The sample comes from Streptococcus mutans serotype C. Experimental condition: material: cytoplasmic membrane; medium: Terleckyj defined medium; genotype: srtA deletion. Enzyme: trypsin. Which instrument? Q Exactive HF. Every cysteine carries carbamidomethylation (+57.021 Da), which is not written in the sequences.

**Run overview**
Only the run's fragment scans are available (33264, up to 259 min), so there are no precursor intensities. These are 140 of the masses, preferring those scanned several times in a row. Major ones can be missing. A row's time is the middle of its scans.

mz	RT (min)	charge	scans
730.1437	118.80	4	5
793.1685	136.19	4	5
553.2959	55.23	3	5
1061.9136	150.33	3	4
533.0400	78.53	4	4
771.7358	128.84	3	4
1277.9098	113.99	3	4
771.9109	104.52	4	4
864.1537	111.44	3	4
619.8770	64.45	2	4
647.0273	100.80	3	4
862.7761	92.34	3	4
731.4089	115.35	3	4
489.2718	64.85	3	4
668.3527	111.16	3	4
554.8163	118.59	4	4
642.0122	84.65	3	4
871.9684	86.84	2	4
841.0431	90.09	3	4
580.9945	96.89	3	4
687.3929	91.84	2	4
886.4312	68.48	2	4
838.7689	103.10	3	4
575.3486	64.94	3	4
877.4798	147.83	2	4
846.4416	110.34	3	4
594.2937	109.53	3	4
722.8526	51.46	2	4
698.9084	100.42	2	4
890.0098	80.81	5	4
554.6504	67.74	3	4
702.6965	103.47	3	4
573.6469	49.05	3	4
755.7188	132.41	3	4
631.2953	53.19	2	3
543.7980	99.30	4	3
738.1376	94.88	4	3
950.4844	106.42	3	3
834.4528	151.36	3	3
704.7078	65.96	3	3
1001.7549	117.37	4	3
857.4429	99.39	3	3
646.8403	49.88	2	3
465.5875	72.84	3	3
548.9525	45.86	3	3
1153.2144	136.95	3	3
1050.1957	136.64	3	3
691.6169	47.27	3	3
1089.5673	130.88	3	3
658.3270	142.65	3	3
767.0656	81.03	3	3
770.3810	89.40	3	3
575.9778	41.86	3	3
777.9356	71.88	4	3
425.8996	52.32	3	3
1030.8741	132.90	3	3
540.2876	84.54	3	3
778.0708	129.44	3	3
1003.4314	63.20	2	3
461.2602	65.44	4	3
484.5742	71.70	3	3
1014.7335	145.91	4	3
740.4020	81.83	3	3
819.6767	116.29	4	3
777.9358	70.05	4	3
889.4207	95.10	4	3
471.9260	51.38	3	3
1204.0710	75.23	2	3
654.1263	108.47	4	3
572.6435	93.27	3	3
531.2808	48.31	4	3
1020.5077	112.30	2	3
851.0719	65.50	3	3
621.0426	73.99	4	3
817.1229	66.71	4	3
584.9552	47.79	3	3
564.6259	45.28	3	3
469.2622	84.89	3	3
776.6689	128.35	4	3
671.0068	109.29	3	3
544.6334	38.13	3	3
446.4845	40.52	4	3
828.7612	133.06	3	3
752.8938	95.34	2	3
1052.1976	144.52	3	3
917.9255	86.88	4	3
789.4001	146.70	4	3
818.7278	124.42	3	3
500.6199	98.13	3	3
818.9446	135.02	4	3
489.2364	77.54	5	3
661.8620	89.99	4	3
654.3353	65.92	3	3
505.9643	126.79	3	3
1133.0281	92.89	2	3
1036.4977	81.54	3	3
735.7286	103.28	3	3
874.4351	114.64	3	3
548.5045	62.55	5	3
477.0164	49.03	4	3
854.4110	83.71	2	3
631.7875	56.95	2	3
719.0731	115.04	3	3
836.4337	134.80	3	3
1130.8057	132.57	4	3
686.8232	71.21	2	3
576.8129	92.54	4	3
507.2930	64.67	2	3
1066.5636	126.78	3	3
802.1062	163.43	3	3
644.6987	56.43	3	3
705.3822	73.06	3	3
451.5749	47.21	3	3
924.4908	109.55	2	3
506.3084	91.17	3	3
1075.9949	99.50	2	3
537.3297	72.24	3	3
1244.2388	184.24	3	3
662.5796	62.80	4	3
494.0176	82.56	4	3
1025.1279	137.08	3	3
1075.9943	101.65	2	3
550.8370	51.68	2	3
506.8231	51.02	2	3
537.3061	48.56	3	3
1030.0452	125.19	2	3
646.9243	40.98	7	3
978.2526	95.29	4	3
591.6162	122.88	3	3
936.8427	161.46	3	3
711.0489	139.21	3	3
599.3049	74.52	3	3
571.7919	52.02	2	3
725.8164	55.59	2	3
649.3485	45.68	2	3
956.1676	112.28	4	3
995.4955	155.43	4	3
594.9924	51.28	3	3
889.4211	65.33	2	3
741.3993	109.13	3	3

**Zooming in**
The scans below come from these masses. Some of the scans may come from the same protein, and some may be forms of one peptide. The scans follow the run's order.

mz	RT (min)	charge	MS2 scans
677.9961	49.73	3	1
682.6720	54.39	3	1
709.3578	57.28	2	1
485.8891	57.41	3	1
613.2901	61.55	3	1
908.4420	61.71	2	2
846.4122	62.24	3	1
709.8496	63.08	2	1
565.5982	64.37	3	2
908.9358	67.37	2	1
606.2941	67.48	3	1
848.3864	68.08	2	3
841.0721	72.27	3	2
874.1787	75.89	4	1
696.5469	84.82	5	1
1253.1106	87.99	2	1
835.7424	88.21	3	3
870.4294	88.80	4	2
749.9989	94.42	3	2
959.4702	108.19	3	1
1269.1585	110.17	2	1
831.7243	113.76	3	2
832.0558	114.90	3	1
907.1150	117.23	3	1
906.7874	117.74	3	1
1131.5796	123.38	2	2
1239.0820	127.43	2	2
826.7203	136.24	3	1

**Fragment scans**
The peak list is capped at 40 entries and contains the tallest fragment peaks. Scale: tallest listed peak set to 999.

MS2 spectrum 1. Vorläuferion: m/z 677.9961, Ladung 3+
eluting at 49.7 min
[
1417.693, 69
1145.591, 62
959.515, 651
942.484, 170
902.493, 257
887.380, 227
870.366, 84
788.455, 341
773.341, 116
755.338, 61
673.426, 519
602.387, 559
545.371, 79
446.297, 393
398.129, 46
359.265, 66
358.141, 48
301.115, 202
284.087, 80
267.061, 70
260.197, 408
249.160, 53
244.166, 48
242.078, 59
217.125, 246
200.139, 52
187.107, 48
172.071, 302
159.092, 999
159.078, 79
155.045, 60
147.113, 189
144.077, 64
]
Putative IDs: {"NGEDAKGTNWGNDAGVSVLK": "high, 99%"}
Fragment matches:
[
1417.693, 69 "unassigned"
1145.591, 62 "y_11"
959.515, 651 "y_10"
942.484, 170 "y_10-NH3"
902.493, 257 "y_9"
887.380, 227 "b_9"
870.366, 84 "b_9-NH3"
788.455, 341 "y_8"
773.341, 116 "b_8"
755.338, 61 "b_8-H2O"
673.426, 519 "y_7"
602.387, 559 "y_6"
545.371, 79 "unassigned"
446.297, 393 "y_4"
398.129, 46 "b_4-H2O"
359.265, 66 "y_3"
358.141, 48 "unassigned"
301.115, 202 "b_3"
284.087, 80 "b_3-NH3"
267.061, 70 "unassigned"
260.197, 408 "y_2"
249.160, 53 "unassigned"
244.166, 48 "unassigned"
242.078, 59 "unassigned"
217.125, 246 "unassigned"
200.139, 52 "int AK"
187.107, 48 "int VS"
172.071, 302 "b_2"
159.092, 999 "immonium W"
159.078, 79 "int GT"
155.045, 60 "b_2-NH3"
147.113, 189 "y_1"
144.077, 64 "a_2"
]

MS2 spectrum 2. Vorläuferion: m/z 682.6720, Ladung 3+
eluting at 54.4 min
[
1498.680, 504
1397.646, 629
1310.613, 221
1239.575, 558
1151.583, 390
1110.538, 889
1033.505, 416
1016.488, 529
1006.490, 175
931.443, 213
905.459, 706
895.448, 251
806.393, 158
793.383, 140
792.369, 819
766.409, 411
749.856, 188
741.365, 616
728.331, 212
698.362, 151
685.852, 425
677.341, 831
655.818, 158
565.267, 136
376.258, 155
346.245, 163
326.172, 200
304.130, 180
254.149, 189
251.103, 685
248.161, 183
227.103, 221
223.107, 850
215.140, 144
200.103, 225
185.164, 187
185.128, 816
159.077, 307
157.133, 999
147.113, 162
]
Putative IDs: {"LASYLTSAESQEN[+0.9840]QFKTK": "medium, 65%", "LASYLTSAESQENQ[+0.9840]FKTK": "very low, 30%"}
Fragment matches, taking the likeliest candidate:
[
1498.680, 504 "y_13"
1397.646, 629 "y_12"
1310.613, 221 "y_11"
1239.575, 558 "y_10"
1151.583, 390 "unassigned"
1110.538, 889 "y_9"
1033.505, 416 "unassigned"
1016.488, 529 "unassigned"
1006.490, 175 "y_8-NH3"
931.443, 213 "y_16 2+"
905.459, 706 "unassigned"
895.448, 251 "y_7"
806.393, 158 "y_14 2+"
793.383, 140 "unassigned"
792.369, 819 "unassigned"
766.409, 411 "y_6"
749.856, 188 "y_13 2+"
741.365, 616 "unassigned"
728.331, 212 "unassigned"
698.362, 151 "unassigned"
685.852, 425 "unassigned"
677.341, 831 "unassigned"
655.818, 158 "y_11 2+"
565.267, 136 "unassigned"
376.258, 155 "y_3"
346.245, 163 "unassigned"
326.172, 200 "unassigned"
304.130, 180 "unassigned"
254.149, 189 "b_3-H2O"
251.103, 685 "int SY"
248.161, 183 "y_2"
227.103, 221 "unassigned"
223.107, 850 "int SY-CO"
215.140, 144 "int LT"
200.103, 225 "unassigned"
185.164, 187 "unassigned"
185.128, 816 "b_2"
159.077, 307 "int AS"
157.133, 999 "a_2"
147.113, 162 "y_1"
]

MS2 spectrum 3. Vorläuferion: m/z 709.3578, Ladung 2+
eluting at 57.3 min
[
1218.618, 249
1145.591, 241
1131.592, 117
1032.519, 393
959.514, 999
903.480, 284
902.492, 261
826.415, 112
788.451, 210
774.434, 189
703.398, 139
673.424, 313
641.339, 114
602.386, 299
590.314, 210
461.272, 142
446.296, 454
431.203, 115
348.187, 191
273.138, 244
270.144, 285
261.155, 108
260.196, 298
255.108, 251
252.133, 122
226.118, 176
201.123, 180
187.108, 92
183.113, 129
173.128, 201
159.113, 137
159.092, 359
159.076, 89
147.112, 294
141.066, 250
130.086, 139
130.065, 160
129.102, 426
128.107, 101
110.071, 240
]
Compared with scan 1, this peptide measures about 614.27 Da lighter. Recurring here: scan 1's y_2, y_4, y_6, y_7, y_8, y_9, y_10 and y_11. Shifted by that mass: that scan's b_8 to 159.076 (b_2 here).
Putative IDs: {"GTNWGNDAGVSVLK": "high, 99%"}
Fragment matches:
[
1218.618, 249 "unassigned"
1145.591, 241 "y_11"
1131.592, 117 "unassigned"
1032.519, 393 "unassigned"
959.514, 999 "y_10"
903.480, 284 "unassigned"
902.492, 261 "y_9"
826.415, 112 "unassigned"
788.451, 210 "y_8"
774.434, 189 "unassigned"
703.398, 139 "unassigned"
673.424, 313 "y_7"
641.339, 114 "unassigned"
602.386, 299 "y_6"
590.314, 210 "unassigned"
461.272, 142 "unassigned"
446.296, 454 "y_4"
431.203, 115 "unassigned"
348.187, 191 "unassigned"
273.138, 244 "unassigned"
270.144, 285 "unassigned"
261.155, 108 "unassigned"
260.196, 298 "y_2"
255.108, 251 "b_3-H2O"
252.133, 122 "unassigned"
226.118, 176 "unassigned"
201.123, 180 "unassigned"
187.108, 92 "int VS"
183.113, 129 "unassigned"
173.128, 201 "unassigned"
159.113, 137 "int VS-CO"
159.092, 359 "immonium W"
159.076, 89 "b_2"
147.112, 294 "y_1"
141.066, 250 "b_2-H2O"
130.086, 139 "y_1-NH3"
130.065, 160 "unassigned"
129.102, 426 "y_1-H2O"
128.107, 101 "unassigned"
110.071, 240 "unassigned"
]
Likely interfering peptide: VTSVEEAIEISNK (2+, m/z 709.87): 201.123 [b_2] | 261.155 [y_2] | 348.187 [y_3] | 461.272 [y_4] | 590.314 [y_5] | 703.398 [y_6] | 774.434 [y_7] | 903.480 [y_8] | 1032.519 [y_9] | 1131.592 [y_10] | 1218.618 [y_11]

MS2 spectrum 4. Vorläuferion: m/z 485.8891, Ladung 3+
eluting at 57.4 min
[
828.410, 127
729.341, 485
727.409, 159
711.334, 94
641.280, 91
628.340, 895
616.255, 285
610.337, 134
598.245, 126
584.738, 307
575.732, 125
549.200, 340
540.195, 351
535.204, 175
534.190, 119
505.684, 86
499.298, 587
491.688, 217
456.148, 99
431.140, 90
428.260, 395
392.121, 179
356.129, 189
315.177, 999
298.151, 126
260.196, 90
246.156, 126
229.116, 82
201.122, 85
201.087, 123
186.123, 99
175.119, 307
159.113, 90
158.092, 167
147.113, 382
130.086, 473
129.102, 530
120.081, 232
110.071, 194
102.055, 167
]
Putative IDs: {"GTNWGNDAGVSVLK plus a calcium ion in place of two protons (+37.947 Da), site not determined": "low, 40%", "anything else": "low, 60%"}
Fragment matches:
[
828.410, 127 "unassigned"
729.341, 485 "unassigned"
727.409, 159 "unassigned"
711.334, 94 "unassigned"
641.280, 91 "unassigned"
628.340, 895 "unassigned"
616.255, 285 "unassigned"
610.337, 134 "unassigned"
598.245, 126 "unassigned"
584.738, 307 "unassigned"
575.732, 125 "unassigned"
549.200, 340 "unassigned"
540.195, 351 "unassigned"
535.204, 175 "unassigned"
534.190, 119 "unassigned"
505.684, 86 "unassigned"
499.298, 587 "unassigned"
491.688, 217 "unassigned"
456.148, 99 "unassigned"
431.140, 90 "unassigned"
428.260, 395 "unassigned"
392.121, 179 "unassigned"
356.129, 189 "unassigned"
315.177, 999 "unassigned"
298.151, 126 "unassigned"
260.196, 90 "y_2"
246.156, 126 "unassigned"
229.116, 82 "unassigned"
201.122, 85 "unassigned"
201.087, 123 "unassigned"
186.123, 99 "unassigned"
175.119, 307 "unassigned"
159.113, 90 "unassigned"
158.092, 167 "unassigned"
147.113, 382 "y_1"
130.086, 473 "y_1-NH3"
129.102, 530 "y_1-H2O"
120.081, 232 "unassigned"
110.071, 194 "unassigned"
102.055, 167 "unassigned"
]

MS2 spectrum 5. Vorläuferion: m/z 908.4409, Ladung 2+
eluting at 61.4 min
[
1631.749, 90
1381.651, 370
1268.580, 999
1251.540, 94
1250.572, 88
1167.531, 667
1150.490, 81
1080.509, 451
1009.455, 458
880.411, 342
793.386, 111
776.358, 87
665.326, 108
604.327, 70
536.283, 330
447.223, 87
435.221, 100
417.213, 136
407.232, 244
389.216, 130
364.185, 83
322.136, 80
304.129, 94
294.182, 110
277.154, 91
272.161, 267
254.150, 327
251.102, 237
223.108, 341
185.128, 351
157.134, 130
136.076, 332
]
Putative IDs: {"LASYLTSAESQENQFK": "high, 99%"}
Fragment matches:
[
1631.749, 90 "y_14"
1381.651, 370 "y_12"
1268.580, 999 "y_11"
1251.540, 94 "y_11-NH3"
1250.572, 88 "y_11-H2O"
1167.531, 667 "y_10"
1150.490, 81 "y_10-NH3"
1080.509, 451 "y_9"
1009.455, 458 "y_8"
880.411, 342 "y_7"
793.386, 111 "y_6"
776.358, 87 "y_6-NH3"
665.326, 108 "y_5"
604.327, 70 "unassigned"
536.283, 330 "y_4"
447.223, 87 "unassigned"
435.221, 100 "b_4"
417.213, 136 "b_4-H2O"
407.232, 244 "a_4"
389.216, 130 "unassigned"
364.185, 83 "int SYL"
322.136, 80 "unassigned"
304.129, 94 "unassigned"
294.182, 110 "y_2"
277.154, 91 "y_2-NH3"
272.161, 267 "b_3"
254.150, 327 "b_3-H2O"
251.102, 237 "int SY"
223.108, 341 "int SY-CO"
185.128, 351 "b_2"
157.134, 130 "a_2"
136.076, 332 "immonium Y"
]

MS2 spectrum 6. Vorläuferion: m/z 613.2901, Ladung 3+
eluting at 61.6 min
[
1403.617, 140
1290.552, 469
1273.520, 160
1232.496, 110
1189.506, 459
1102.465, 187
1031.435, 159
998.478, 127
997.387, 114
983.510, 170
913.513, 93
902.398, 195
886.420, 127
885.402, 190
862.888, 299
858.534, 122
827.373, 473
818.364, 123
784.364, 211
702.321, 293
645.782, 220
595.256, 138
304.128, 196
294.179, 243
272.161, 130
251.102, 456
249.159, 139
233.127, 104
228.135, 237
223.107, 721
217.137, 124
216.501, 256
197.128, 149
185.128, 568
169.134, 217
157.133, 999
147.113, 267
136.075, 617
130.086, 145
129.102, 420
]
Compared with scan 5, this peptide measures about 21.98 Da heavier. Recurring here: that scan's b_2, b_3 and y_2. Moved by the same mass: scan 5's y_7 to 902.398, y_8 to 1031.435, y_9 to 1102.465, y_10 to 1189.506, y_11 to 1290.552.
Putative IDs: {"LASYLTSAESQENQFK with a sodium ion in place of a proton (+21.982 Da) (unlocalised)": "fairly high, 90%"}
Fragment matches:
[
1403.617, 140 "y_12"
1290.552, 469 "y_11"
1273.520, 160 "y_11-NH3"
1232.496, 110 "unassigned"
1189.506, 459 "y_10"
1102.465, 187 "y_9"
1031.435, 159 "y_8"
998.478, 127 "unassigned"
997.387, 114 "unassigned"
983.510, 170 "unassigned"
913.513, 93 "unassigned"
902.398, 195 "y_7"
886.420, 127 "unassigned"
885.402, 190 "unassigned"
862.888, 299 "y_15 2+"
858.534, 122 "unassigned"
827.373, 473 "y_14 2+"
818.364, 123 "y_14-H2O 2+"
784.364, 211 "unassigned"
702.321, 293 "y_12 2+"
645.782, 220 "y_11 2+"
595.256, 138 "y_10 2+"
304.128, 196 "unassigned"
294.179, 243 "y_2"
272.161, 130 "b_3"
251.102, 456 "int SY"
249.159, 139 "unassigned"
233.127, 104 "unassigned"
228.135, 237 "unassigned"
223.107, 721 "int SY-CO"
217.137, 124 "unassigned"
216.501, 256 "unassigned"
197.128, 149 "unassigned"
185.128, 568 "b_2"
169.134, 217 "unassigned"
157.133, 999 "a_2"
147.113, 267 "y_1"
136.075, 617 "immonium Y"
130.086, 145 "y_1-NH3"
129.102, 420 "y_1-H2O"
]

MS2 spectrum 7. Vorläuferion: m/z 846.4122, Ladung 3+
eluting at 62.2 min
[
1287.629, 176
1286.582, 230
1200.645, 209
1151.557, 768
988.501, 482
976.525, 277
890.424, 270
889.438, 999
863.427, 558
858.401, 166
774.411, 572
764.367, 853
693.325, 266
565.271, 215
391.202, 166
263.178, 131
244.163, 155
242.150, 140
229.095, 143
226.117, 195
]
Putative IDs: {"NHELAQAVIQM[+15.9949]GSSSDYTVVM[+15.9949]PK": "fairly high, 90%"}
Fragment matches:
[
1287.629, 176 "unassigned"
1286.582, 230 "y_12"
1200.645, 209 "unassigned"
1151.557, 768 "unassigned"
988.501, 482 "unassigned"
976.525, 277 "b_9"
890.424, 270 "unassigned"
889.438, 999 "unassigned"
863.427, 558 "b_8"
858.401, 166 "unassigned"
774.411, 572 "unassigned"
764.367, 853 "b_7"
693.325, 266 "b_6"
565.271, 215 "b_5"
391.202, 166 "y_3"
263.178, 131 "unassigned"
244.163, 155 "y_2"
242.150, 140 "unassigned"
229.095, 143 "unassigned"
226.117, 195 "unassigned"
]

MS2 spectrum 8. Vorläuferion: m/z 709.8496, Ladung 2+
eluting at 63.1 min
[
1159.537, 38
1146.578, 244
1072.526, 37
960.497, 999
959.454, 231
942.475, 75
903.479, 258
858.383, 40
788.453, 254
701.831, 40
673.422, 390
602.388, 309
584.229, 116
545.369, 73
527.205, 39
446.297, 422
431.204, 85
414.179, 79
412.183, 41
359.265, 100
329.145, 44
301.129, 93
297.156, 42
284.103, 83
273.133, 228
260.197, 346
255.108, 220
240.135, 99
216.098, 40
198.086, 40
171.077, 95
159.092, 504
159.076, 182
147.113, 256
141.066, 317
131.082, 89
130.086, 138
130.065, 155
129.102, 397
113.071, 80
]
Against scan 3, the neutral mass is about 0.98 Da heavier. Recurring here: that scan's b_2, y_1, y_2, y_4, y_6, y_7 and y_8. Moved by the same mass: scan 3's y_9 to 903.479, y_10 to 960.497, y_11 to 1146.578.
Putative IDs: {"GTNWGN[+0.9840]DAGVSVLK": "high, 99%"}
Fragment matches:
[
1159.537, 38 "unassigned"
1146.578, 244 "y_11"
1072.526, 37 "unassigned"
960.497, 999 "y_10"
959.454, 231 "unassigned"
942.475, 75 "unassigned"
903.479, 258 "y_9"
858.383, 40 "unassigned"
788.453, 254 "y_8"
701.831, 40 "unassigned"
673.422, 390 "y_7"
602.388, 309 "y_6"
584.229, 116 "unassigned"
545.369, 73 "y_5"
527.205, 39 "unassigned"
446.297, 422 "y_4"
431.204, 85 "unassigned"
414.179, 79 "unassigned"
412.183, 41 "unassigned"
359.265, 100 "y_3"
329.145, 44 "unassigned"
301.129, 93 "int NW"
297.156, 42 "unassigned"
284.103, 83 "unassigned"
273.133, 228 "int NW-CO"
260.197, 346 "y_2"
255.108, 220 "b_3-H2O"
240.135, 99 "unassigned"
216.098, 40 "int TN"
198.086, 40 "int TN-H2O"
171.077, 95 "unassigned"
159.092, 504 "immonium W"
159.076, 182 "b_2"
147.113, 256 "y_1"
141.066, 317 "b_2-H2O"
131.082, 89 "a_2"
130.086, 138 "y_1-NH3"
130.065, 155 "unassigned"
129.102, 397 "y_1-H2O"
113.071, 80 "unassigned"
]

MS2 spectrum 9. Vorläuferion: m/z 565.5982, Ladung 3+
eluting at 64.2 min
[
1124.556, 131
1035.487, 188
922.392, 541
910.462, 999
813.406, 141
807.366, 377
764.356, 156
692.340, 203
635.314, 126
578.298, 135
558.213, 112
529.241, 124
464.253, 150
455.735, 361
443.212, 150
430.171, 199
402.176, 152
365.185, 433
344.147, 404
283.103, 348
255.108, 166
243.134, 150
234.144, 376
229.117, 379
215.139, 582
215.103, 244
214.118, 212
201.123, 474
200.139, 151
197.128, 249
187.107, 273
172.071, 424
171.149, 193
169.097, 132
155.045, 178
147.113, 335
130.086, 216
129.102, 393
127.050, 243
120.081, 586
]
Putative IDs: {"GNAGFVNLDDNNVMSK": "high, 99%"}
Fragment matches:
[
1124.556, 131 "unassigned"
1035.487, 188 "unassigned"
922.392, 541 "y_8"
910.462, 999 "unassigned"
813.406, 141 "unassigned"
807.366, 377 "y_7"
764.356, 156 "unassigned"
692.340, 203 "y_6"
635.314, 126 "unassigned"
578.298, 135 "y_5"
558.213, 112 "unassigned"
529.241, 124 "b_6-NH3"
464.253, 150 "y_4"
455.735, 361 "unassigned"
443.212, 150 "unassigned"
430.171, 199 "b_5-NH3"
402.176, 152 "unassigned"
365.185, 433 "y_3"
344.147, 404 "int LDD"
283.103, 348 "b_4-NH3"
255.108, 166 "unassigned"
243.134, 150 "unassigned"
234.144, 376 "y_2"
229.117, 379 "int LD"
215.139, 582 "unassigned"
215.103, 244 "unassigned"
214.118, 212 "int VN"
201.123, 474 "int LD-CO"
200.139, 151 "unassigned"
197.128, 249 "unassigned"
187.107, 273 "unassigned"
172.071, 424 "b_2"
171.149, 193 "unassigned"
169.097, 132 "unassigned"
155.045, 178 "b_2-NH3"
147.113, 335 "y_1"
130.086, 216 "y_1-NH3"
129.102, 393 "y_1-H2O"
127.050, 243 "unassigned"
120.081, 586 "immonium F"
]

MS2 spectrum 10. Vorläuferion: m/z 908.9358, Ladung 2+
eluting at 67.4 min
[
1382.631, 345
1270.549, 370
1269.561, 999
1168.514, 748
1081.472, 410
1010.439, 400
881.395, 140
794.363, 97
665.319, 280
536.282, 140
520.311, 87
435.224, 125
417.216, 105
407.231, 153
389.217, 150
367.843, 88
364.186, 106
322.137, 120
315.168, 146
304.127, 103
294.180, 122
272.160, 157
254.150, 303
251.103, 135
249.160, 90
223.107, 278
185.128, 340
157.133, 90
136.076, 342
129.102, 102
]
Relative to scan 5, the neutral mass is about 0.99 Da heavier. Recurring here: scan 5's b_2, b_3, b_4, y_2, y_4 and y_5. Moved by the same mass: scan 5's y_6 to 794.363, y_7 to 881.395, y_8 to 1010.439, y_10 to 1168.514, y_11 to 1269.561.
Putative IDs: {"LASYLTSAESQ[+0.9840]ENQFK": "high, 98%"}
Fragment matches:
[
1382.631, 345 "y_12"
1270.549, 370 "unassigned"
1269.561, 999 "y_11"
1168.514, 748 "y_10"
1081.472, 410 "y_9"
1010.439, 400 "y_8"
881.395, 140 "y_7"
794.363, 97 "y_6"
665.319, 280 "y_5"
536.282, 140 "y_4"
520.311, 87 "unassigned"
435.224, 125 "b_4"
417.216, 105 "b_4-H2O"
407.231, 153 "a_4"
389.217, 150 "unassigned"
367.843, 88 "unassigned"
364.186, 106 "int SYL"
322.137, 120 "int ASY"
315.168, 146 "unassigned"
304.127, 103 "int ASY-H2O"
294.180, 122 "y_2"
272.160, 157 "b_3"
254.150, 303 "b_3-H2O"
251.103, 135 "int SY"
249.160, 90 "unassigned"
223.107, 278 "int SY-CO"
185.128, 340 "b_2"
157.133, 90 "a_2"
136.076, 342 "immonium Y"
129.102, 102 "y_1-H2O"
]

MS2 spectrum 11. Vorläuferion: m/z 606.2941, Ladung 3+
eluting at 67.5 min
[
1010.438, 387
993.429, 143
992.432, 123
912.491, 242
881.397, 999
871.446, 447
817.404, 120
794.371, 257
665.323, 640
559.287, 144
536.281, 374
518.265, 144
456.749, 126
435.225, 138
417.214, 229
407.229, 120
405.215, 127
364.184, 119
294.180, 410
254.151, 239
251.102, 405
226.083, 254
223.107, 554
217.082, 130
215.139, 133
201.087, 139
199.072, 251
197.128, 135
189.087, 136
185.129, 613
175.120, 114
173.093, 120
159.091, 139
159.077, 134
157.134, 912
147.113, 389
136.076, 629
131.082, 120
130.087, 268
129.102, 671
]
Same neutral mass as scan 10, in a different charge state and at about the same time. Shared peaks include that scan's b_2, b_4, y_2, y_4, y_5, y_6, y_7 and y_8.
Putative IDs: {"LASYLTSAESQ[+0.9840]ENQFK": "high, 99%"}
Fragment matches:
[
1010.438, 387 "y_8"
993.429, 143 "y_8-H2O isotope"
992.432, 123 "y_8-H2O"
912.491, 242 "unassigned"
881.397, 999 "y_7"
871.446, 447 "unassigned"
817.404, 120 "unassigned"
794.371, 257 "y_6"
665.323, 640 "y_5"
559.287, 144 "unassigned"
536.281, 374 "y_4"
518.265, 144 "unassigned"
456.749, 126 "unassigned"
435.225, 138 "b_4"
417.214, 229 "b_4-H2O"
407.229, 120 "a_4"
405.215, 127 "y_3-NH3"
364.184, 119 "int SYL"
294.180, 410 "y_2"
254.151, 239 "b_3-H2O"
251.102, 405 "int SY"
226.083, 254 "unassigned"
223.107, 554 "int SY-CO"
217.082, 130 "int ES"
215.139, 133 "int LT"
201.087, 139 "int AE"
199.072, 251 "int ES-H2O"
197.128, 135 "int LT-H2O"
189.087, 136 "int TS"
185.129, 613 "b_2"
175.120, 114 "unassigned"
173.093, 120 "int AE-CO"
159.091, 139 "unassigned"
159.077, 134 "int AS"
157.134, 912 "a_2"
147.113, 389 "y_1"
136.076, 629 "immonium Y"
131.082, 120 "int AS-CO"
130.087, 268 "y_1-NH3"
129.102, 671 "y_1-H2O"
]

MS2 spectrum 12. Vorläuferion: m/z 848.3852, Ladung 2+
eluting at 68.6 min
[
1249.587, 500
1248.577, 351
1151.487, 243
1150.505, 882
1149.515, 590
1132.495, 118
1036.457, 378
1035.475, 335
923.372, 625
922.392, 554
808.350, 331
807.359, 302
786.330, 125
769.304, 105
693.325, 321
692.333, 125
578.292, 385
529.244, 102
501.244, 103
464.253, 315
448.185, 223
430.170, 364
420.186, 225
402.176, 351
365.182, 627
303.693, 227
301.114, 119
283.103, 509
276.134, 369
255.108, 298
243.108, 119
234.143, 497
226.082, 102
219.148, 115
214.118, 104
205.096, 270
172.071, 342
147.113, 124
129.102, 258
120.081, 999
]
Putative IDs: {"GN[+0.9840]AGFVNLDDNNVMSK": "low, 45%", "anything else": "low, 55%"}
Fragment matches:
[
1249.587, 500 "y_11 isotope"
1248.577, 351 "y_11"
1151.487, 243 "unassigned"
1150.505, 882 "unassigned"
1149.515, 590 "y_10"
1132.495, 118 "y_10-NH3"
1036.457, 378 "unassigned"
1035.475, 335 "y_9"
923.372, 625 "unassigned"
922.392, 554 "y_8"
808.350, 331 "unassigned"
807.359, 302 "y_7"
786.330, 125 "unassigned"
769.304, 105 "unassigned"
693.325, 321 "unassigned"
692.333, 125 "y_6"
578.292, 385 "y_5"
529.244, 102 "b_6-H2O"
501.244, 103 "unassigned"
464.253, 315 "y_4"
448.185, 223 "b_5"
430.170, 364 "b_5-H2O"
420.186, 225 "a_5"
402.176, 351 "unassigned"
365.182, 627 "y_3"
303.693, 227 "unassigned"
301.114, 119 "b_4"
283.103, 509 "b_4-H2O"
276.134, 369 "int AGF"
255.108, 298 "unassigned"
243.108, 119 "unassigned"
234.143, 497 "y_2"
226.082, 102 "b_3-H2O"
219.148, 115 "unassigned"
214.118, 104 "int VN"
205.096, 270 "int GF"
172.071, 342 "unassigned"
147.113, 124 "y_1"
129.102, 258 "y_1-H2O"
120.081, 999 "immonium F"
]

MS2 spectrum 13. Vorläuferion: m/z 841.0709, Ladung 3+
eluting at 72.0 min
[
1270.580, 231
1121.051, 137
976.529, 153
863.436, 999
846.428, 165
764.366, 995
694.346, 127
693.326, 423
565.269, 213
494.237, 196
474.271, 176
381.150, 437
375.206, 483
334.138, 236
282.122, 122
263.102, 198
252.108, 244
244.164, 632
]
Relative to scan 7, this peptide measures about 16.02 Da lighter. The peaks in common include scan 7's b_5, b_6, b_7, b_8, b_9 and y_2. Shifted by that mass: scan 7's y_12 to 1270.580.
Putative IDs: {"NHELAQAVIQM[+15.9949]GSSSDYTVVMPK": "high, 99%"}
Fragment matches:
[
1270.580, 231 "y_12"
1121.051, 137 "unassigned"
976.529, 153 "b_9"
863.436, 999 "b_8"
846.428, 165 "unassigned"
764.366, 995 "b_7"
694.346, 127 "unassigned"
693.326, 423 "b_6"
565.269, 213 "b_5"
494.237, 196 "b_4"
474.271, 176 "y_4"
381.150, 437 "b_3"
375.206, 483 "y_3"
334.138, 236 "unassigned"
282.122, 122 "unassigned"
263.102, 198 "unassigned"
252.108, 244 "b_2"
244.164, 632 "y_2"
]

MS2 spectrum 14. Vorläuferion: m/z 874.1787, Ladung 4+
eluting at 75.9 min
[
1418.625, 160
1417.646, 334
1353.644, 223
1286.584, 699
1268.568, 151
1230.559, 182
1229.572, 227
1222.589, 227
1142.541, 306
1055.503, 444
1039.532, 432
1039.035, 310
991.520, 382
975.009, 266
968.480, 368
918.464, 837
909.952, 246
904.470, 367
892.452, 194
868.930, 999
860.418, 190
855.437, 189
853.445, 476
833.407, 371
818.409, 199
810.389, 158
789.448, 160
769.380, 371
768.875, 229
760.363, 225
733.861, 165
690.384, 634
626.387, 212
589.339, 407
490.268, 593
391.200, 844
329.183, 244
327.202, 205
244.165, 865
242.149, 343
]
Compared with scan 7, the neutral mass is about 956.47 Da heavier. The peaks in common include scan 7's y_2, y_3 and y_12.
Putative IDs: {"TVQNSDTVKNHELAQAVIQMGSSSDYTVVM[+15.9949]PK": "high, 99%"}
Fragment matches:
[
1418.625, 160 "unassigned"
1417.646, 334 "y_13"
1353.644, 223 "b_12"
1286.584, 699 "y_12"
1268.568, 151 "y_12-H2O"
1230.559, 182 "unassigned"
1229.572, 227 "y_11"
1222.589, 227 "y_12-CH4SO"
1142.541, 306 "y_10"
1055.503, 444 "y_9"
1039.532, 432 "b_19 2+ isotope"
1039.035, 310 "b_19 2+"
991.520, 382 "unassigned"
975.009, 266 "b_18 2+"
968.480, 368 "y_8"
918.464, 837 "b_17 2+"
909.952, 246 "b_17-NH3 2+"
904.470, 367 "y_8-CH4SO"
892.452, 194 "unassigned"
868.930, 999 "b_16 2+"
860.418, 190 "b_16-NH3 2+"
855.437, 189 "unassigned"
853.445, 476 "y_7"
833.407, 371 "b_15 2+"
818.409, 199 "unassigned"
810.389, 158 "unassigned"
789.448, 160 "y_7-CH4SO"
769.380, 371 "b_14 2+"
768.875, 229 "unassigned"
760.363, 225 "unassigned"
733.861, 165 "b_13 2+"
690.384, 634 "y_6"
626.387, 212 "y_6-CH4SO"
589.339, 407 "y_5"
490.268, 593 "y_4"
391.200, 844 "y_3"
329.183, 244 "b_3"
327.202, 205 "y_3-CH4SO"
244.165, 865 "y_2"
242.149, 343 "int IQ"
]

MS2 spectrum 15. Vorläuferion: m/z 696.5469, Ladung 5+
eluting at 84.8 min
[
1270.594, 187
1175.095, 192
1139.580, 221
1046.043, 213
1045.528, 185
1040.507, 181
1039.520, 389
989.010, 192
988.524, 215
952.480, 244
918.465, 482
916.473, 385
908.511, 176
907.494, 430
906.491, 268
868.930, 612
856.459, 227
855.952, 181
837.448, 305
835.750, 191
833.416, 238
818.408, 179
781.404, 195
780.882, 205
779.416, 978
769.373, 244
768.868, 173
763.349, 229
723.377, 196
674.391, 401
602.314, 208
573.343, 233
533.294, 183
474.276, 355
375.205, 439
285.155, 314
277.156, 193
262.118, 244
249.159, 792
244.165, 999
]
Putative IDs: {"TVQNSDTVKNHELAQAVIQMGSSSDYTVVMPK via the M+1 peak": "fairly high, 90%"}
Fragment matches:
[
1270.594, 187 "y_12"
1175.095, 192 "unassigned"
1139.580, 221 "unassigned"
1046.043, 213 "unassigned"
1045.528, 185 "unassigned"
1040.507, 181 "unassigned"
1039.520, 389 "y_9"
989.010, 192 "unassigned"
988.524, 215 "unassigned"
952.480, 244 "y_8"
918.465, 482 "b_17 2+"
916.473, 385 "unassigned"
908.511, 176 "unassigned"
907.494, 430 "unassigned"
906.491, 268 "unassigned"
868.930, 612 "b_16 2+"
856.459, 227 "unassigned"
855.952, 181 "unassigned"
837.448, 305 "y_7"
835.750, 191 "y_23 3+"
833.416, 238 "b_15 2+"
818.408, 179 "unassigned"
781.404, 195 "unassigned"
780.882, 205 "unassigned"
779.416, 978 "unassigned"
769.373, 244 "b_14 2+"
768.868, 173 "unassigned"
763.349, 229 "unassigned"
723.377, 196 "unassigned"
674.391, 401 "y_6"
602.314, 208 "unassigned"
573.343, 233 "y_5"
533.294, 183 "unassigned"
474.276, 355 "y_4"
375.205, 439 "y_3"
285.155, 314 "unassigned"
277.156, 193 "unassigned"
262.118, 244 "unassigned"
249.159, 792 "unassigned"
244.165, 999 "y_2"
]

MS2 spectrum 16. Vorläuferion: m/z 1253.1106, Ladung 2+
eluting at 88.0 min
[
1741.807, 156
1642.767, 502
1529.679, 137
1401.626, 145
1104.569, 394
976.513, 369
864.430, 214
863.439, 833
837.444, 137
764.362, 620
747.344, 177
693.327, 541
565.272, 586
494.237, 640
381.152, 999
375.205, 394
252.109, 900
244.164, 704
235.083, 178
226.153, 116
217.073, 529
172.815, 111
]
Relative to scan 13, the neutral mass is about 15.98 Da lighter. Shared peaks include that scan's b_4, b_5, b_6, b_7, b_8, b_9, y_2 and y_3.
Putative IDs: {"NHELAQAVIQMGSSSDYTVVMPK": "high, 99%"}
Fragment matches:
[
1741.807, 156 "y_16"
1642.767, 502 "y_15"
1529.679, 137 "y_14"
1401.626, 145 "y_13"
1104.569, 394 "b_10"
976.513, 369 "b_9"
864.430, 214 "unassigned"
863.439, 833 "b_8"
837.444, 137 "y_7"
764.362, 620 "b_7"
747.344, 177 "b_7-NH3"
693.327, 541 "b_6"
565.272, 586 "b_5"
494.237, 640 "b_4"
381.152, 999 "b_3"
375.205, 394 "y_3"
252.109, 900 "b_2"
244.164, 704 "y_2"
235.083, 178 "b_2-NH3"
226.153, 116 "y_2-H2O"
217.073, 529 "unassigned"
172.815, 111 "unassigned"
]

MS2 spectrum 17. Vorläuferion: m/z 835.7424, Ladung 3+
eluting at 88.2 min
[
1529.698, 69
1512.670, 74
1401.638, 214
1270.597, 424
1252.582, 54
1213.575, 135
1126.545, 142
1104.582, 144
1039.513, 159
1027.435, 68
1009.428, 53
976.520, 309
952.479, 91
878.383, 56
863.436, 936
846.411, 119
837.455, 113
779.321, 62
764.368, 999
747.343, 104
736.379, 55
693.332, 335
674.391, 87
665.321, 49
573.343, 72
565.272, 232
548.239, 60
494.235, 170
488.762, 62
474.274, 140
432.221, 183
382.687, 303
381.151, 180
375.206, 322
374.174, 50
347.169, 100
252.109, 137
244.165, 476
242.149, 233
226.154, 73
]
The same neutral mass as scan 16, in a different charge state and at about the same time. Recurring here: scan 16's b_8, b_9, b_10, y_2, y_3, y_7, y_13 and y_14.
Putative IDs: {"NHELAQAVIQMGSSSDYTVVMPK": "high, 99%"}
Fragment matches:
[
1529.698, 69 "y_14"
1512.670, 74 "y_14-NH3"
1401.638, 214 "y_13"
1270.597, 424 "y_12"
1252.582, 54 "y_12-H2O"
1213.575, 135 "y_11"
1126.545, 142 "y_10"
1104.582, 144 "b_10"
1039.513, 159 "y_9"
1027.435, 68 "unassigned"
1009.428, 53 "unassigned"
976.520, 309 "b_9"
952.479, 91 "y_8"
878.383, 56 "unassigned"
863.436, 936 "b_8"
846.411, 119 "b_8-NH3"
837.455, 113 "y_7"
779.321, 62 "unassigned"
764.368, 999 "b_7"
747.343, 104 "b_7-NH3"
736.379, 55 "unassigned"
693.332, 335 "b_6"
674.391, 87 "y_6"
665.321, 49 "unassigned"
573.343, 72 "y_5"
565.272, 232 "b_5"
548.239, 60 "unassigned"
494.235, 170 "b_4"
488.762, 62 "b_9 2+"
474.274, 140 "y_4"
432.221, 183 "b_8 2+"
382.687, 303 "b_7 2+"
381.151, 180 "b_3"
375.206, 322 "y_3"
374.174, 50 "b_7-NH3 2+"
347.169, 100 "b_6 2+"
252.109, 137 "b_2"
244.165, 476 "y_2"
242.149, 233 "int IQ"
226.154, 73 "y_2-H2O"
]

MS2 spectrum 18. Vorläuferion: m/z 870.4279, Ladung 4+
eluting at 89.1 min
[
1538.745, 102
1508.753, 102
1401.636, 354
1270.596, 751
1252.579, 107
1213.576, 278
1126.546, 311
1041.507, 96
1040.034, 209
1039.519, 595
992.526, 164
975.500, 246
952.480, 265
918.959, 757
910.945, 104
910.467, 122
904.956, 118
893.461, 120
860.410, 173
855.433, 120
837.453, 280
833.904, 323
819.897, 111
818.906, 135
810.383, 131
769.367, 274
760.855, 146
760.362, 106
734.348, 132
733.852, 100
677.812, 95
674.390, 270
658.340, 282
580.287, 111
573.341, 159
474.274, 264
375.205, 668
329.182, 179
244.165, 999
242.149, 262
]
Putative IDs: {"TVQNSDTVKN[+0.9840]HELAQAVIQMGSSSDYTVVMPK": "low, 50%", "TVQN[+0.9840]SDTVKNHELAQAVIQMGSSSDYTVVMPK": "low, 40%"}
Fragment matches, taking the likeliest candidate:
[
1538.745, 102 "b_14"
1508.753, 102 "unassigned"
1401.636, 354 "y_13"
1270.596, 751 "y_12"
1252.579, 107 "y_12-H2O"
1213.576, 278 "y_11"
1126.546, 311 "y_10"
1041.507, 96 "unassigned"
1040.034, 209 "unassigned"
1039.519, 595 "y_9"
992.526, 164 "unassigned"
975.500, 246 "b_18 2+"
952.480, 265 "y_8"
918.959, 757 "b_17 2+"
910.945, 104 "unassigned"
910.467, 122 "unassigned"
904.956, 118 "unassigned"
893.461, 120 "unassigned"
860.410, 173 "b_16-H2O 2+"
855.433, 120 "unassigned"
837.453, 280 "y_7"
833.904, 323 "b_15 2+"
819.897, 111 "unassigned"
818.906, 135 "unassigned"
810.383, 131 "unassigned"
769.367, 274 "unassigned"
760.855, 146 "unassigned"
760.362, 106 "unassigned"
734.348, 132 "unassigned"
733.852, 100 "unassigned"
677.812, 95 "b_12 2+"
674.390, 270 "y_6"
658.340, 282 "unassigned"
580.287, 111 "unassigned"
573.341, 159 "y_5"
474.274, 264 "y_4"
375.205, 668 "y_3"
329.182, 179 "b_3"
244.165, 999 "y_2"
242.149, 262 "int IQ"
]

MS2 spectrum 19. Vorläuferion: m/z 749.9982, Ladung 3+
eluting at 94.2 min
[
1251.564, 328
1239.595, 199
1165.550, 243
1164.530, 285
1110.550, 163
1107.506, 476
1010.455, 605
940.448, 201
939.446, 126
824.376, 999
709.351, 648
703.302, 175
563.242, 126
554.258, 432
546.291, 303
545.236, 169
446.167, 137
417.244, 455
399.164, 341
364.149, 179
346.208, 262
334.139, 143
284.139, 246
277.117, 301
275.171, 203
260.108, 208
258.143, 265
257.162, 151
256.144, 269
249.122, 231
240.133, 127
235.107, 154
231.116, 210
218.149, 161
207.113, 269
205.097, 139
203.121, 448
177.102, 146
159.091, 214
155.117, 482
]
Putative IDs: {"FGDGSVASFESGPWDYEAAQK": "high, 99%"}
Fragment matches:
[
1251.564, 328 "y_11"
1239.595, 199 "unassigned"
1165.550, 243 "unassigned"
1164.530, 285 "y_10"
1110.550, 163 "unassigned"
1107.506, 476 "y_9"
1010.455, 605 "y_8"
940.448, 201 "unassigned"
939.446, 126 "unassigned"
824.376, 999 "y_7"
709.351, 648 "y_6"
703.302, 175 "b_8-H2O"
563.242, 126 "b_6"
554.258, 432 "y_9 2+"
546.291, 303 "y_5"
545.236, 169 "b_6-H2O"
446.167, 137 "b_5-H2O"
417.244, 455 "y_4"
399.164, 341 "int PWD"
364.149, 179 "int SFE"
346.208, 262 "y_3"
334.139, 143 "unassigned"
284.139, 246 "int PW"
277.117, 301 "int FE"
275.171, 203 "y_2"
260.108, 208 "unassigned"
258.143, 265 "y_2-NH3"
257.162, 151 "y_2-H2O"
256.144, 269 "int PW-CO"
249.122, 231 "int FE-CO"
240.133, 127 "unassigned"
235.107, 154 "int SF"
231.116, 210 "unassigned"
218.149, 161 "unassigned"
207.113, 269 "int SF-CO"
205.097, 139 "b_2"
203.121, 448 "unassigned"
177.102, 146 "a_2"
159.091, 214 "immonium W"
155.117, 482 "unassigned"
]

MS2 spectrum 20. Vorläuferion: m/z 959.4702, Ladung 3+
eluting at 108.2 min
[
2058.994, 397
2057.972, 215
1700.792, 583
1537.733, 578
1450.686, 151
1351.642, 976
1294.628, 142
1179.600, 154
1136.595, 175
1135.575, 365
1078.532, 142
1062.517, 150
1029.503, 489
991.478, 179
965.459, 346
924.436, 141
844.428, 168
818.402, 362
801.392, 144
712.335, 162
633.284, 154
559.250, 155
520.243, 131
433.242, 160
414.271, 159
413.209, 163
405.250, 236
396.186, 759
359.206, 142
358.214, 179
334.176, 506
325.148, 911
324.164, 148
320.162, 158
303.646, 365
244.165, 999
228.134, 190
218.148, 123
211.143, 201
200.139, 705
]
Putative IDs: {"QVNAYATAPLFYSVGDTLFGKNGEDAK": "high, 99%"}
Fragment matches:
[
2058.994, 397 "b_19"
2057.972, 215 "y_19"
1700.792, 583 "y_16"
1537.733, 578 "y_15"
1450.686, 151 "y_14"
1351.642, 976 "y_13"
1294.628, 142 "y_12"
1179.600, 154 "y_11"
1136.595, 175 "unassigned"
1135.575, 365 "unassigned"
1078.532, 142 "y_10"
1062.517, 150 "unassigned"
1029.503, 489 "y_19 2+"
991.478, 179 "unassigned"
965.459, 346 "y_9"
924.436, 141 "y_17 2+"
844.428, 168 "unassigned"
818.402, 362 "y_8"
801.392, 144 "b_8-H2O"
712.335, 162 "unassigned"
633.284, 154 "y_6"
559.250, 155 "b_5-NH3"
520.243, 131 "unassigned"
433.242, 160 "unassigned"
414.271, 159 "unassigned"
413.209, 163 "b_4"
405.250, 236 "unassigned"
396.186, 759 "b_4-NH3"
359.206, 142 "unassigned"
358.214, 179 "unassigned"
334.176, 506 "unassigned"
325.148, 911 "b_3-NH3"
324.164, 148 "b_3-H2O"
320.162, 158 "unassigned"
303.646, 365 "unassigned"
244.165, 999 "unassigned"
228.134, 190 "b_2"
218.148, 123 "y_2"
211.143, 201 "int PL"
200.139, 705 "a_2"
]

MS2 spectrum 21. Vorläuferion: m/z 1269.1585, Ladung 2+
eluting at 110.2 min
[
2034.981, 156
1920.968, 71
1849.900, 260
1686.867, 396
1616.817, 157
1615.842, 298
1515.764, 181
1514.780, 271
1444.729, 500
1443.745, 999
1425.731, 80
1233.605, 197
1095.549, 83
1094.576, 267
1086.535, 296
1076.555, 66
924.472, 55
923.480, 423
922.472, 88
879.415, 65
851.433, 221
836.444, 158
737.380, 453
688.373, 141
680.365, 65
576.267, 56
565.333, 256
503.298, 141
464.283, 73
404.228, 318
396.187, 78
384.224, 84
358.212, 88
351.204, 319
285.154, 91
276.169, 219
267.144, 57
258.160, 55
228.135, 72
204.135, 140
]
Putative IDs: {"FKQVNAYATAPLFYSVGDTLFGK": "high, 99%"}
Fragment matches:
[
2034.981, 156 "y_19"
1920.968, 71 "y_18"
1849.900, 260 "y_17"
1686.867, 396 "y_16"
1616.817, 157 "unassigned"
1615.842, 298 "y_15"
1515.764, 181 "unassigned"
1514.780, 271 "y_14"
1444.729, 500 "unassigned"
1443.745, 999 "y_13"
1425.731, 80 "y_13-H2O"
1233.605, 197 "y_11"
1095.549, 83 "unassigned"
1094.576, 267 "b_10"
1086.535, 296 "y_10"
1076.555, 66 "b_10-H2O"
924.472, 55 "unassigned"
923.480, 423 "y_9"
922.472, 88 "b_8"
879.415, 65 "unassigned"
851.433, 221 "b_7"
836.444, 158 "y_8"
737.380, 453 "y_7"
688.373, 141 "b_6"
680.365, 65 "y_6"
576.267, 56 "unassigned"
565.333, 256 "y_5"
503.298, 141 "b_4"
464.283, 73 "y_4"
404.228, 318 "b_3"
396.187, 78 "unassigned"
384.224, 84 "unassigned"
358.212, 88 "int PLF"
351.204, 319 "y_3"
285.154, 91 "int VNA"
276.169, 219 "b_2"
267.144, 57 "unassigned"
258.160, 55 "b_2-H2O"
228.135, 72 "int QV"
204.135, 140 "y_2"
]

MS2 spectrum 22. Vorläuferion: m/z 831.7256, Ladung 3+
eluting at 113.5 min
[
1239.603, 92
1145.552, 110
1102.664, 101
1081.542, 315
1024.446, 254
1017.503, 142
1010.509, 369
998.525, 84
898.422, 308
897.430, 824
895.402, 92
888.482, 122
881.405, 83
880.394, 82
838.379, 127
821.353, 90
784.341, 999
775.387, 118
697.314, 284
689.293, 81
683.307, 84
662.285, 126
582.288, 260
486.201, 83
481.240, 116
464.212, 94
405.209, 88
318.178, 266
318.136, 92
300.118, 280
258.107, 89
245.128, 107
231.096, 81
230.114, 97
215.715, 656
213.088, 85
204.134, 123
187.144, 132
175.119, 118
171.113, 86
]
Putative IDs: {"LNQM[+15.9949]STFWTESAAILSDTYNGK": "high, 99%"}
Fragment matches:
[
1239.603, 92 "y_12"
1145.552, 110 "unassigned"
1102.664, 101 "unassigned"
1081.542, 315 "y_10"
1024.446, 254 "b_8"
1017.503, 142 "unassigned"
1010.509, 369 "y_9"
998.525, 84 "unassigned"
898.422, 308 "unassigned"
897.430, 824 "y_8"
895.402, 92 "unassigned"
888.482, 122 "unassigned"
881.405, 83 "y_8-NH3 isotope"
880.394, 82 "y_8-NH3"
838.379, 127 "b_7"
821.353, 90 "b_7-NH3"
784.341, 999 "y_7"
775.387, 118 "unassigned"
697.314, 284 "y_6"
689.293, 81 "unassigned"
683.307, 84 "unassigned"
662.285, 126 "unassigned"
582.288, 260 "y_5"
486.201, 83 "b_4-NH3"
481.240, 116 "y_4"
464.212, 94 "y_4-NH3"
405.209, 88 "unassigned"
318.178, 266 "y_3"
318.136, 92 "unassigned"
300.118, 280 "unassigned"
258.107, 89 "unassigned"
245.128, 107 "unassigned"
231.096, 81 "int TE"
230.114, 97 "int SAA"
215.715, 656 "unassigned"
213.088, 85 "int TE-H2O"
204.134, 123 "y_2"
187.144, 132 "unassigned"
175.119, 118 "unassigned"
171.113, 86 "unassigned"
]

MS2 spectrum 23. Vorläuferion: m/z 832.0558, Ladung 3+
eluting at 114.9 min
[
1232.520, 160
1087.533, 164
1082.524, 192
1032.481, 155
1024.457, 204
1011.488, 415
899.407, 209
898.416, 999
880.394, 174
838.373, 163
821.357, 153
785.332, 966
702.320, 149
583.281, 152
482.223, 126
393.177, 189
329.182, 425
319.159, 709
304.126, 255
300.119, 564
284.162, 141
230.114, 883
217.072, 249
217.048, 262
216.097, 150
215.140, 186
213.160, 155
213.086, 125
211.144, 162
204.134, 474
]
Relative to scan 22, the neutral mass is about 0.99 Da heavier. Recurring here: that scan's b_7, b_8 and y_2. Moved by the same mass: that scan's y_3 to 319.159, y_4 to 482.223, y_5 to 583.281, y_7 to 785.332, y_8 to 898.416.
Putative IDs: {"LNQM[+15.9949]STFWTESAAILSDTYN[+0.9840]GK": "fairly high, 90%"}
Fragment matches:
[
1232.520, 160 "unassigned"
1087.533, 164 "unassigned"
1082.524, 192 "y_10"
1032.481, 155 "unassigned"
1024.457, 204 "b_8"
1011.488, 415 "y_9"
899.407, 209 "unassigned"
898.416, 999 "y_8"
880.394, 174 "y_8-H2O"
838.373, 163 "b_7"
821.357, 153 "b_7-NH3"
785.332, 966 "y_7"
702.320, 149 "unassigned"
583.281, 152 "y_5"
482.223, 126 "y_4"
393.177, 189 "y_7 2+"
329.182, 425 "unassigned"
319.159, 709 "y_3"
304.126, 255 "unassigned"
300.119, 564 "unassigned"
284.162, 141 "unassigned"
230.114, 883 "int SAA"
217.072, 249 "unassigned"
217.048, 262 "unassigned"
216.097, 150 "unassigned"
215.140, 186 "unassigned"
213.160, 155 "unassigned"
213.086, 125 "unassigned"
211.144, 162 "unassigned"
204.134, 474 "y_2"
]

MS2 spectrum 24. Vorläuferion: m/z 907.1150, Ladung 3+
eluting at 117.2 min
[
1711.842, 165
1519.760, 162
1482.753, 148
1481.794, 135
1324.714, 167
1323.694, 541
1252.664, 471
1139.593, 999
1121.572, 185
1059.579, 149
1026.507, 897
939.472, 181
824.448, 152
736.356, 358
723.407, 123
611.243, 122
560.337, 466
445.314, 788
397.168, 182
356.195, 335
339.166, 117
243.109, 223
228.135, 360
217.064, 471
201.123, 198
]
Putative IDs: {"LNQMSTFWTESAAILSDTYN[+0.9840]GKIK": "fairly high, 95%"}
Fragment matches:
[
1711.842, 165 "y_16"
1519.760, 162 "unassigned"
1482.753, 148 "unassigned"
1481.794, 135 "y_14"
1324.714, 167 "unassigned"
1323.694, 541 "y_12"
1252.664, 471 "y_11"
1139.593, 999 "y_10"
1121.572, 185 "y_10-H2O"
1059.579, 149 "unassigned"
1026.507, 897 "y_9"
939.472, 181 "y_8"
824.448, 152 "y_7"
736.356, 358 "unassigned"
723.407, 123 "y_6"
611.243, 122 "unassigned"
560.337, 466 "y_5"
445.314, 788 "y_4"
397.168, 182 "unassigned"
356.195, 335 "b_3"
339.166, 117 "b_3-NH3"
243.109, 223 "int NQ"
228.135, 360 "b_2"
217.064, 471 "unassigned"
201.123, 198 "int LS"
]

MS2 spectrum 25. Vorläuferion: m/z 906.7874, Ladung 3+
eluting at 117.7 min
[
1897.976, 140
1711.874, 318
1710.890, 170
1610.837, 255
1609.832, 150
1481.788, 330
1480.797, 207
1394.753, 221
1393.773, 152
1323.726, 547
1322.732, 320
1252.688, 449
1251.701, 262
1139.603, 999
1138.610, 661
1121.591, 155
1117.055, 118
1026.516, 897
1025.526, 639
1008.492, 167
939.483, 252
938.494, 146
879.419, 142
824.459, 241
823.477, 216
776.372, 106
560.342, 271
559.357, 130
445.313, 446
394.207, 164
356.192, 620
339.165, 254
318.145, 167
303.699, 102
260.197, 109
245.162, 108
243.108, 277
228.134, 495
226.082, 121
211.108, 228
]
Relative to scan 24, this peptide measures about 0.98 Da lighter. The peaks in common include that scan's b_2, b_3 and y_4. Shifted by that mass: scan 24's y_5 to 559.357, y_8 to 938.494, y_9 to 1025.526, y_10 to 1138.610, y_11 to 1251.701.
Putative IDs: {"LNQMSTFWTESAAILSDTYNGKIK": "high, 99%"}
Fragment matches:
[
1897.976, 140 "unassigned"
1711.874, 318 "unassigned"
1710.890, 170 "y_16"
1610.837, 255 "y_15 isotope"
1609.832, 150 "y_15"
1481.788, 330 "y_14 isotope"
1480.797, 207 "y_14"
1394.753, 221 "unassigned"
1393.773, 152 "y_13"
1323.726, 547 "unassigned"
1322.732, 320 "y_12"
1252.688, 449 "unassigned"
1251.701, 262 "y_11"
1139.603, 999 "unassigned"
1138.610, 661 "y_10"
1121.591, 155 "y_10-NH3"
1117.055, 118 "unassigned"
1026.516, 897 "unassigned"
1025.526, 639 "y_9"
1008.492, 167 "y_9-NH3"
939.483, 252 "unassigned"
938.494, 146 "y_8"
879.419, 142 "unassigned"
824.459, 241 "unassigned"
823.477, 216 "unassigned"
776.372, 106 "unassigned"
560.342, 271 "unassigned"
559.357, 130 "y_5"
445.313, 446 "y_4"
394.207, 164 "unassigned"
356.192, 620 "b_3"
339.165, 254 "b_3-NH3"
318.145, 167 "unassigned"
303.699, 102 "unassigned"
260.197, 109 "y_2"
245.162, 108 "unassigned"
243.108, 277 "int NQ"
228.134, 495 "b_2"
226.082, 121 "unassigned"
211.108, 228 "b_2-NH3"
]

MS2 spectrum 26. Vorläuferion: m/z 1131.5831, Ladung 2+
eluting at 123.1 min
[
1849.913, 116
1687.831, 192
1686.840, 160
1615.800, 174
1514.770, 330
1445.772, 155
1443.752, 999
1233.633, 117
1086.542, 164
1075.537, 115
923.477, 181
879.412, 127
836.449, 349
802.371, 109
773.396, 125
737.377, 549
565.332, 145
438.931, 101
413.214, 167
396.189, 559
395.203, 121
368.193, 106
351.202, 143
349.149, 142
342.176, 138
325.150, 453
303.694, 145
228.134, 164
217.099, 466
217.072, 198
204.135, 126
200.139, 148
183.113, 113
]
Compared with scan 21, this peptide measures about 275.15 Da lighter. Shared peaks include scan 21's y_5, y_7, y_8, y_9, y_10, y_13, y_14 and y_17. Shifted by that mass: scan 21's b_6 to 413.214 (b_4 here).
Putative IDs: {"QVNAYATAPLFYSVGDTLFGK": "fairly high, 90%"}
Fragment matches:
[
1849.913, 116 "y_17"
1687.831, 192 "unassigned"
1686.840, 160 "unassigned"
1615.800, 174 "unassigned"
1514.770, 330 "y_14"
1445.772, 155 "unassigned"
1443.752, 999 "y_13"
1233.633, 117 "y_11"
1086.542, 164 "y_10"
1075.537, 115 "unassigned"
923.477, 181 "y_9"
879.412, 127 "unassigned"
836.449, 349 "y_8"
802.371, 109 "b_8-NH3"
773.396, 125 "unassigned"
737.377, 549 "y_7"
565.332, 145 "y_5"
438.931, 101 "unassigned"
413.214, 167 "b_4"
396.189, 559 "b_4-NH3"
395.203, 121 "b_4-H2O"
368.193, 106 "unassigned"
351.202, 143 "y_3"
349.149, 142 "int NAY"
342.176, 138 "b_3"
325.150, 453 "b_3-NH3"
303.694, 145 "unassigned"
228.134, 164 "b_2"
217.099, 466 "unassigned"
217.072, 198 "unassigned"
204.135, 126 "y_2"
200.139, 148 "a_2"
183.113, 113 "unassigned"
]

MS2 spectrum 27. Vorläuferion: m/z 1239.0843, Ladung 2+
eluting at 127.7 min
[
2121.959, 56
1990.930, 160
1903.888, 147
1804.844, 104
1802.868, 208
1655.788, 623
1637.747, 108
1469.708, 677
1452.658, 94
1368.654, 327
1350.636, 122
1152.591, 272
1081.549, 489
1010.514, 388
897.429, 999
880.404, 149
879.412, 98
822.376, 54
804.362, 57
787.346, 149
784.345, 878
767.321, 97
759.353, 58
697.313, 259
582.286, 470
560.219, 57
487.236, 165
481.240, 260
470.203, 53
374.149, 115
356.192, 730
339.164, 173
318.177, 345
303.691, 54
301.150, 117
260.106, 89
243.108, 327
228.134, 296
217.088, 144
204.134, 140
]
Against scan 22, the neutral mass is about 16.00 Da lighter. Recurring here: that scan's y_3, y_4, y_5, y_6, y_7, y_8, y_9 and y_10. Moved by the same mass: that scan's b_7 to 822.376.
Putative IDs: {"LNQMSTFWTESAAILSDTYNGK": "high, 99%"}
Fragment matches:
[
2121.959, 56 "y_19"
1990.930, 160 "y_18"
1903.888, 147 "y_17"
1804.844, 104 "unassigned"
1802.868, 208 "y_16"
1655.788, 623 "y_15"
1637.747, 108 "unassigned"
1469.708, 677 "y_14"
1452.658, 94 "unassigned"
1368.654, 327 "y_13"
1350.636, 122 "unassigned"
1152.591, 272 "y_11"
1081.549, 489 "y_10"
1010.514, 388 "y_9"
897.429, 999 "y_8"
880.404, 149 "y_8-NH3"
879.412, 98 "y_8-H2O"
822.376, 54 "b_7"
804.362, 57 "b_7-H2O"
787.346, 149 "unassigned"
784.345, 878 "y_7"
767.321, 97 "y_7-NH3"
759.353, 58 "unassigned"
697.313, 259 "y_6"
582.286, 470 "y_5"
560.219, 57 "unassigned"
487.236, 165 "b_4"
481.240, 260 "y_4"
470.203, 53 "b_4-NH3"
374.149, 115 "int NQM"
356.192, 730 "b_3"
339.164, 173 "b_3-NH3"
318.177, 345 "y_3"
303.691, 54 "unassigned"
301.150, 117 "y_3-NH3"
260.106, 89 "int QM"
243.108, 327 "int NQ"
228.134, 296 "b_2"
217.088, 144 "unassigned"
204.134, 140 "y_2"
]

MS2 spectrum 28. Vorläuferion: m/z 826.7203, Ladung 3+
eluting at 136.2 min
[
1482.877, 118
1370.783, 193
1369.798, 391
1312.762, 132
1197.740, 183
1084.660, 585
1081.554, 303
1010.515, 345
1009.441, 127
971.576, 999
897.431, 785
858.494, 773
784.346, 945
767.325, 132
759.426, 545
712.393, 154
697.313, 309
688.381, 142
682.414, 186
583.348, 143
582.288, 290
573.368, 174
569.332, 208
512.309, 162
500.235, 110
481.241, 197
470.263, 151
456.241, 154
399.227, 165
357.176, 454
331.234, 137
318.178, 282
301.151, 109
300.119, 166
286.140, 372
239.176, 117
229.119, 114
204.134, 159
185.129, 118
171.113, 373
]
Compared with scan 27, the neutral mass is about 0.99 Da heavier. The peaks in common include scan 27's y_3, y_4, y_5, y_6, y_7, y_8, y_9 and y_10. Moved by the same mass: scan 27's b_2 to 229.119, b_3 to 357.176.
Putative IDs: {"LN[+0.9840]QMSTFWTESAAILSDTYNGK": "fairly high, 95%"}
Fragment matches:
[
1482.877, 118 "unassigned"
1370.783, 193 "unassigned"
1369.798, 391 "unassigned"
1312.762, 132 "unassigned"
1197.740, 183 "unassigned"
1084.660, 585 "unassigned"
1081.554, 303 "y_10"
1010.515, 345 "y_9"
1009.441, 127 "b_8"
971.576, 999 "unassigned"
897.431, 785 "y_8"
858.494, 773 "unassigned"
784.346, 945 "y_7"
767.325, 132 "y_7-NH3"
759.426, 545 "unassigned"
712.393, 154 "unassigned"
697.313, 309 "y_6"
688.381, 142 "unassigned"
682.414, 186 "unassigned"
583.348, 143 "unassigned"
582.288, 290 "y_5"
573.368, 174 "unassigned"
569.332, 208 "unassigned"
512.309, 162 "unassigned"
500.235, 110 "unassigned"
481.241, 197 "y_4"
470.263, 151 "unassigned"
456.241, 154 "unassigned"
399.227, 165 "unassigned"
357.176, 454 "b_3"
331.234, 137 "unassigned"
318.178, 282 "y_3"
301.151, 109 "y_3-NH3"
300.119, 166 "unassigned"
286.140, 372 "unassigned"
239.176, 117 "unassigned"
229.119, 114 "b_2"
204.134, 159 "y_2"
185.129, 118 "unassigned"
171.113, 373 "unassigned"
]

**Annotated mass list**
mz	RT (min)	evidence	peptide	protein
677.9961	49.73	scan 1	NGEDAKGTNWGNDAGVSVLK	malX
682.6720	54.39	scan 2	LASYLTSAESQEN[+0.9840]QFKTK (site uncertain)	malX
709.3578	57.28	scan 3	GTNWGNDAGVSVLK	malX
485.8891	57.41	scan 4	GTNWGNDAGVSVLK with a calcium ion in place of two protons (+37.947 Da) (unlocalised) (only a guess)	malX, if the peptide is right
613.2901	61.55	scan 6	LASYLTSAESQENQFK + a sodium ion in place of a proton (+21.982 Da) (site open)	malX
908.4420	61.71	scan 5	LASYLTSAESQENQFK	malX
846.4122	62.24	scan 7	NHELAQAVIQM[+15.9949]GSSSDYTVVM[+15.9949]PK	malX
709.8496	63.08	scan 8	GTNWGN[+0.9840]DAGVSVLK	malX
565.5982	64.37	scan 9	GNAGFVNLDDNNVMSK	malX
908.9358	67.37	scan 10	LASYLTSAESQ[+0.9840]ENQFK	malX
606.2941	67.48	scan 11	LASYLTSAESQ[+0.9840]ENQFK	malX
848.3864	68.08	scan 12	GN[+0.9840]AGFVNLDDNNVMSK (only a guess)	malX, if the peptide is right
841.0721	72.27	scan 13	NHELAQAVIQM[+15.9949]GSSSDYTVVMPK	malX
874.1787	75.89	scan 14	TVQNSDTVKNHELAQAVIQMGSSSDYTVVM[+15.9949]PK	malX
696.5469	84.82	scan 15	TVQNSDTVKNHELAQAVIQMGSSSDYTVVMPK via the M+1 peak	malX
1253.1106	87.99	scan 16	NHELAQAVIQMGSSSDYTVVMPK	malX
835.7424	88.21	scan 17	NHELAQAVIQMGSSSDYTVVMPK	malX
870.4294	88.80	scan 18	TVQNSDTVKN[+0.9840]HELAQAVIQMGSSSDYTVVMPK (site uncertain)	malX
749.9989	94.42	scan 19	FGDGSVASFESGPWDYEAAQK	malX
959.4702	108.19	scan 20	QVNAYATAPLFYSVGDTLFGKNGEDAK	malX
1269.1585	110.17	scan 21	FKQVNAYATAPLFYSVGDTLFGK	malX
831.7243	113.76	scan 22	LNQM[+15.9949]STFWTESAAILSDTYNGK	malX
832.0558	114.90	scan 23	LNQM[+15.9949]STFWTESAAILSDTYN[+0.9840]GK	malX
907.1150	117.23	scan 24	LNQMSTFWTESAAILSDTYN[+0.9840]GKIK	malX
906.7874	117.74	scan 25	LNQMSTFWTESAAILSDTYNGKIK	malX
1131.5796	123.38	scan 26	QVNAYATAPLFYSVGDTLFGK	malX
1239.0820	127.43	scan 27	LNQMSTFWTESAAILSDTYNGK	malX
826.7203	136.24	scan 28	LN[+0.9840]QMSTFWTESAAILSDTYNGK	malX

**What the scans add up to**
- Scans 1, 2, 3, 5, 6, 7, 8, 9, 10, 11, 13, 14, 15, 16, 17, 18, 19, 20, 21, 22, 23, 24, 25, 26, 27 and 28: 13 peptides of Maltose/maltodextrin ABC transporter, sugar-binding protein MalX (malX, Q8DT28). These scans cover residues 176-218, 225-261, 314-331 and 341-396 of its 415 residues. Scans 4 and 12 may belong here too.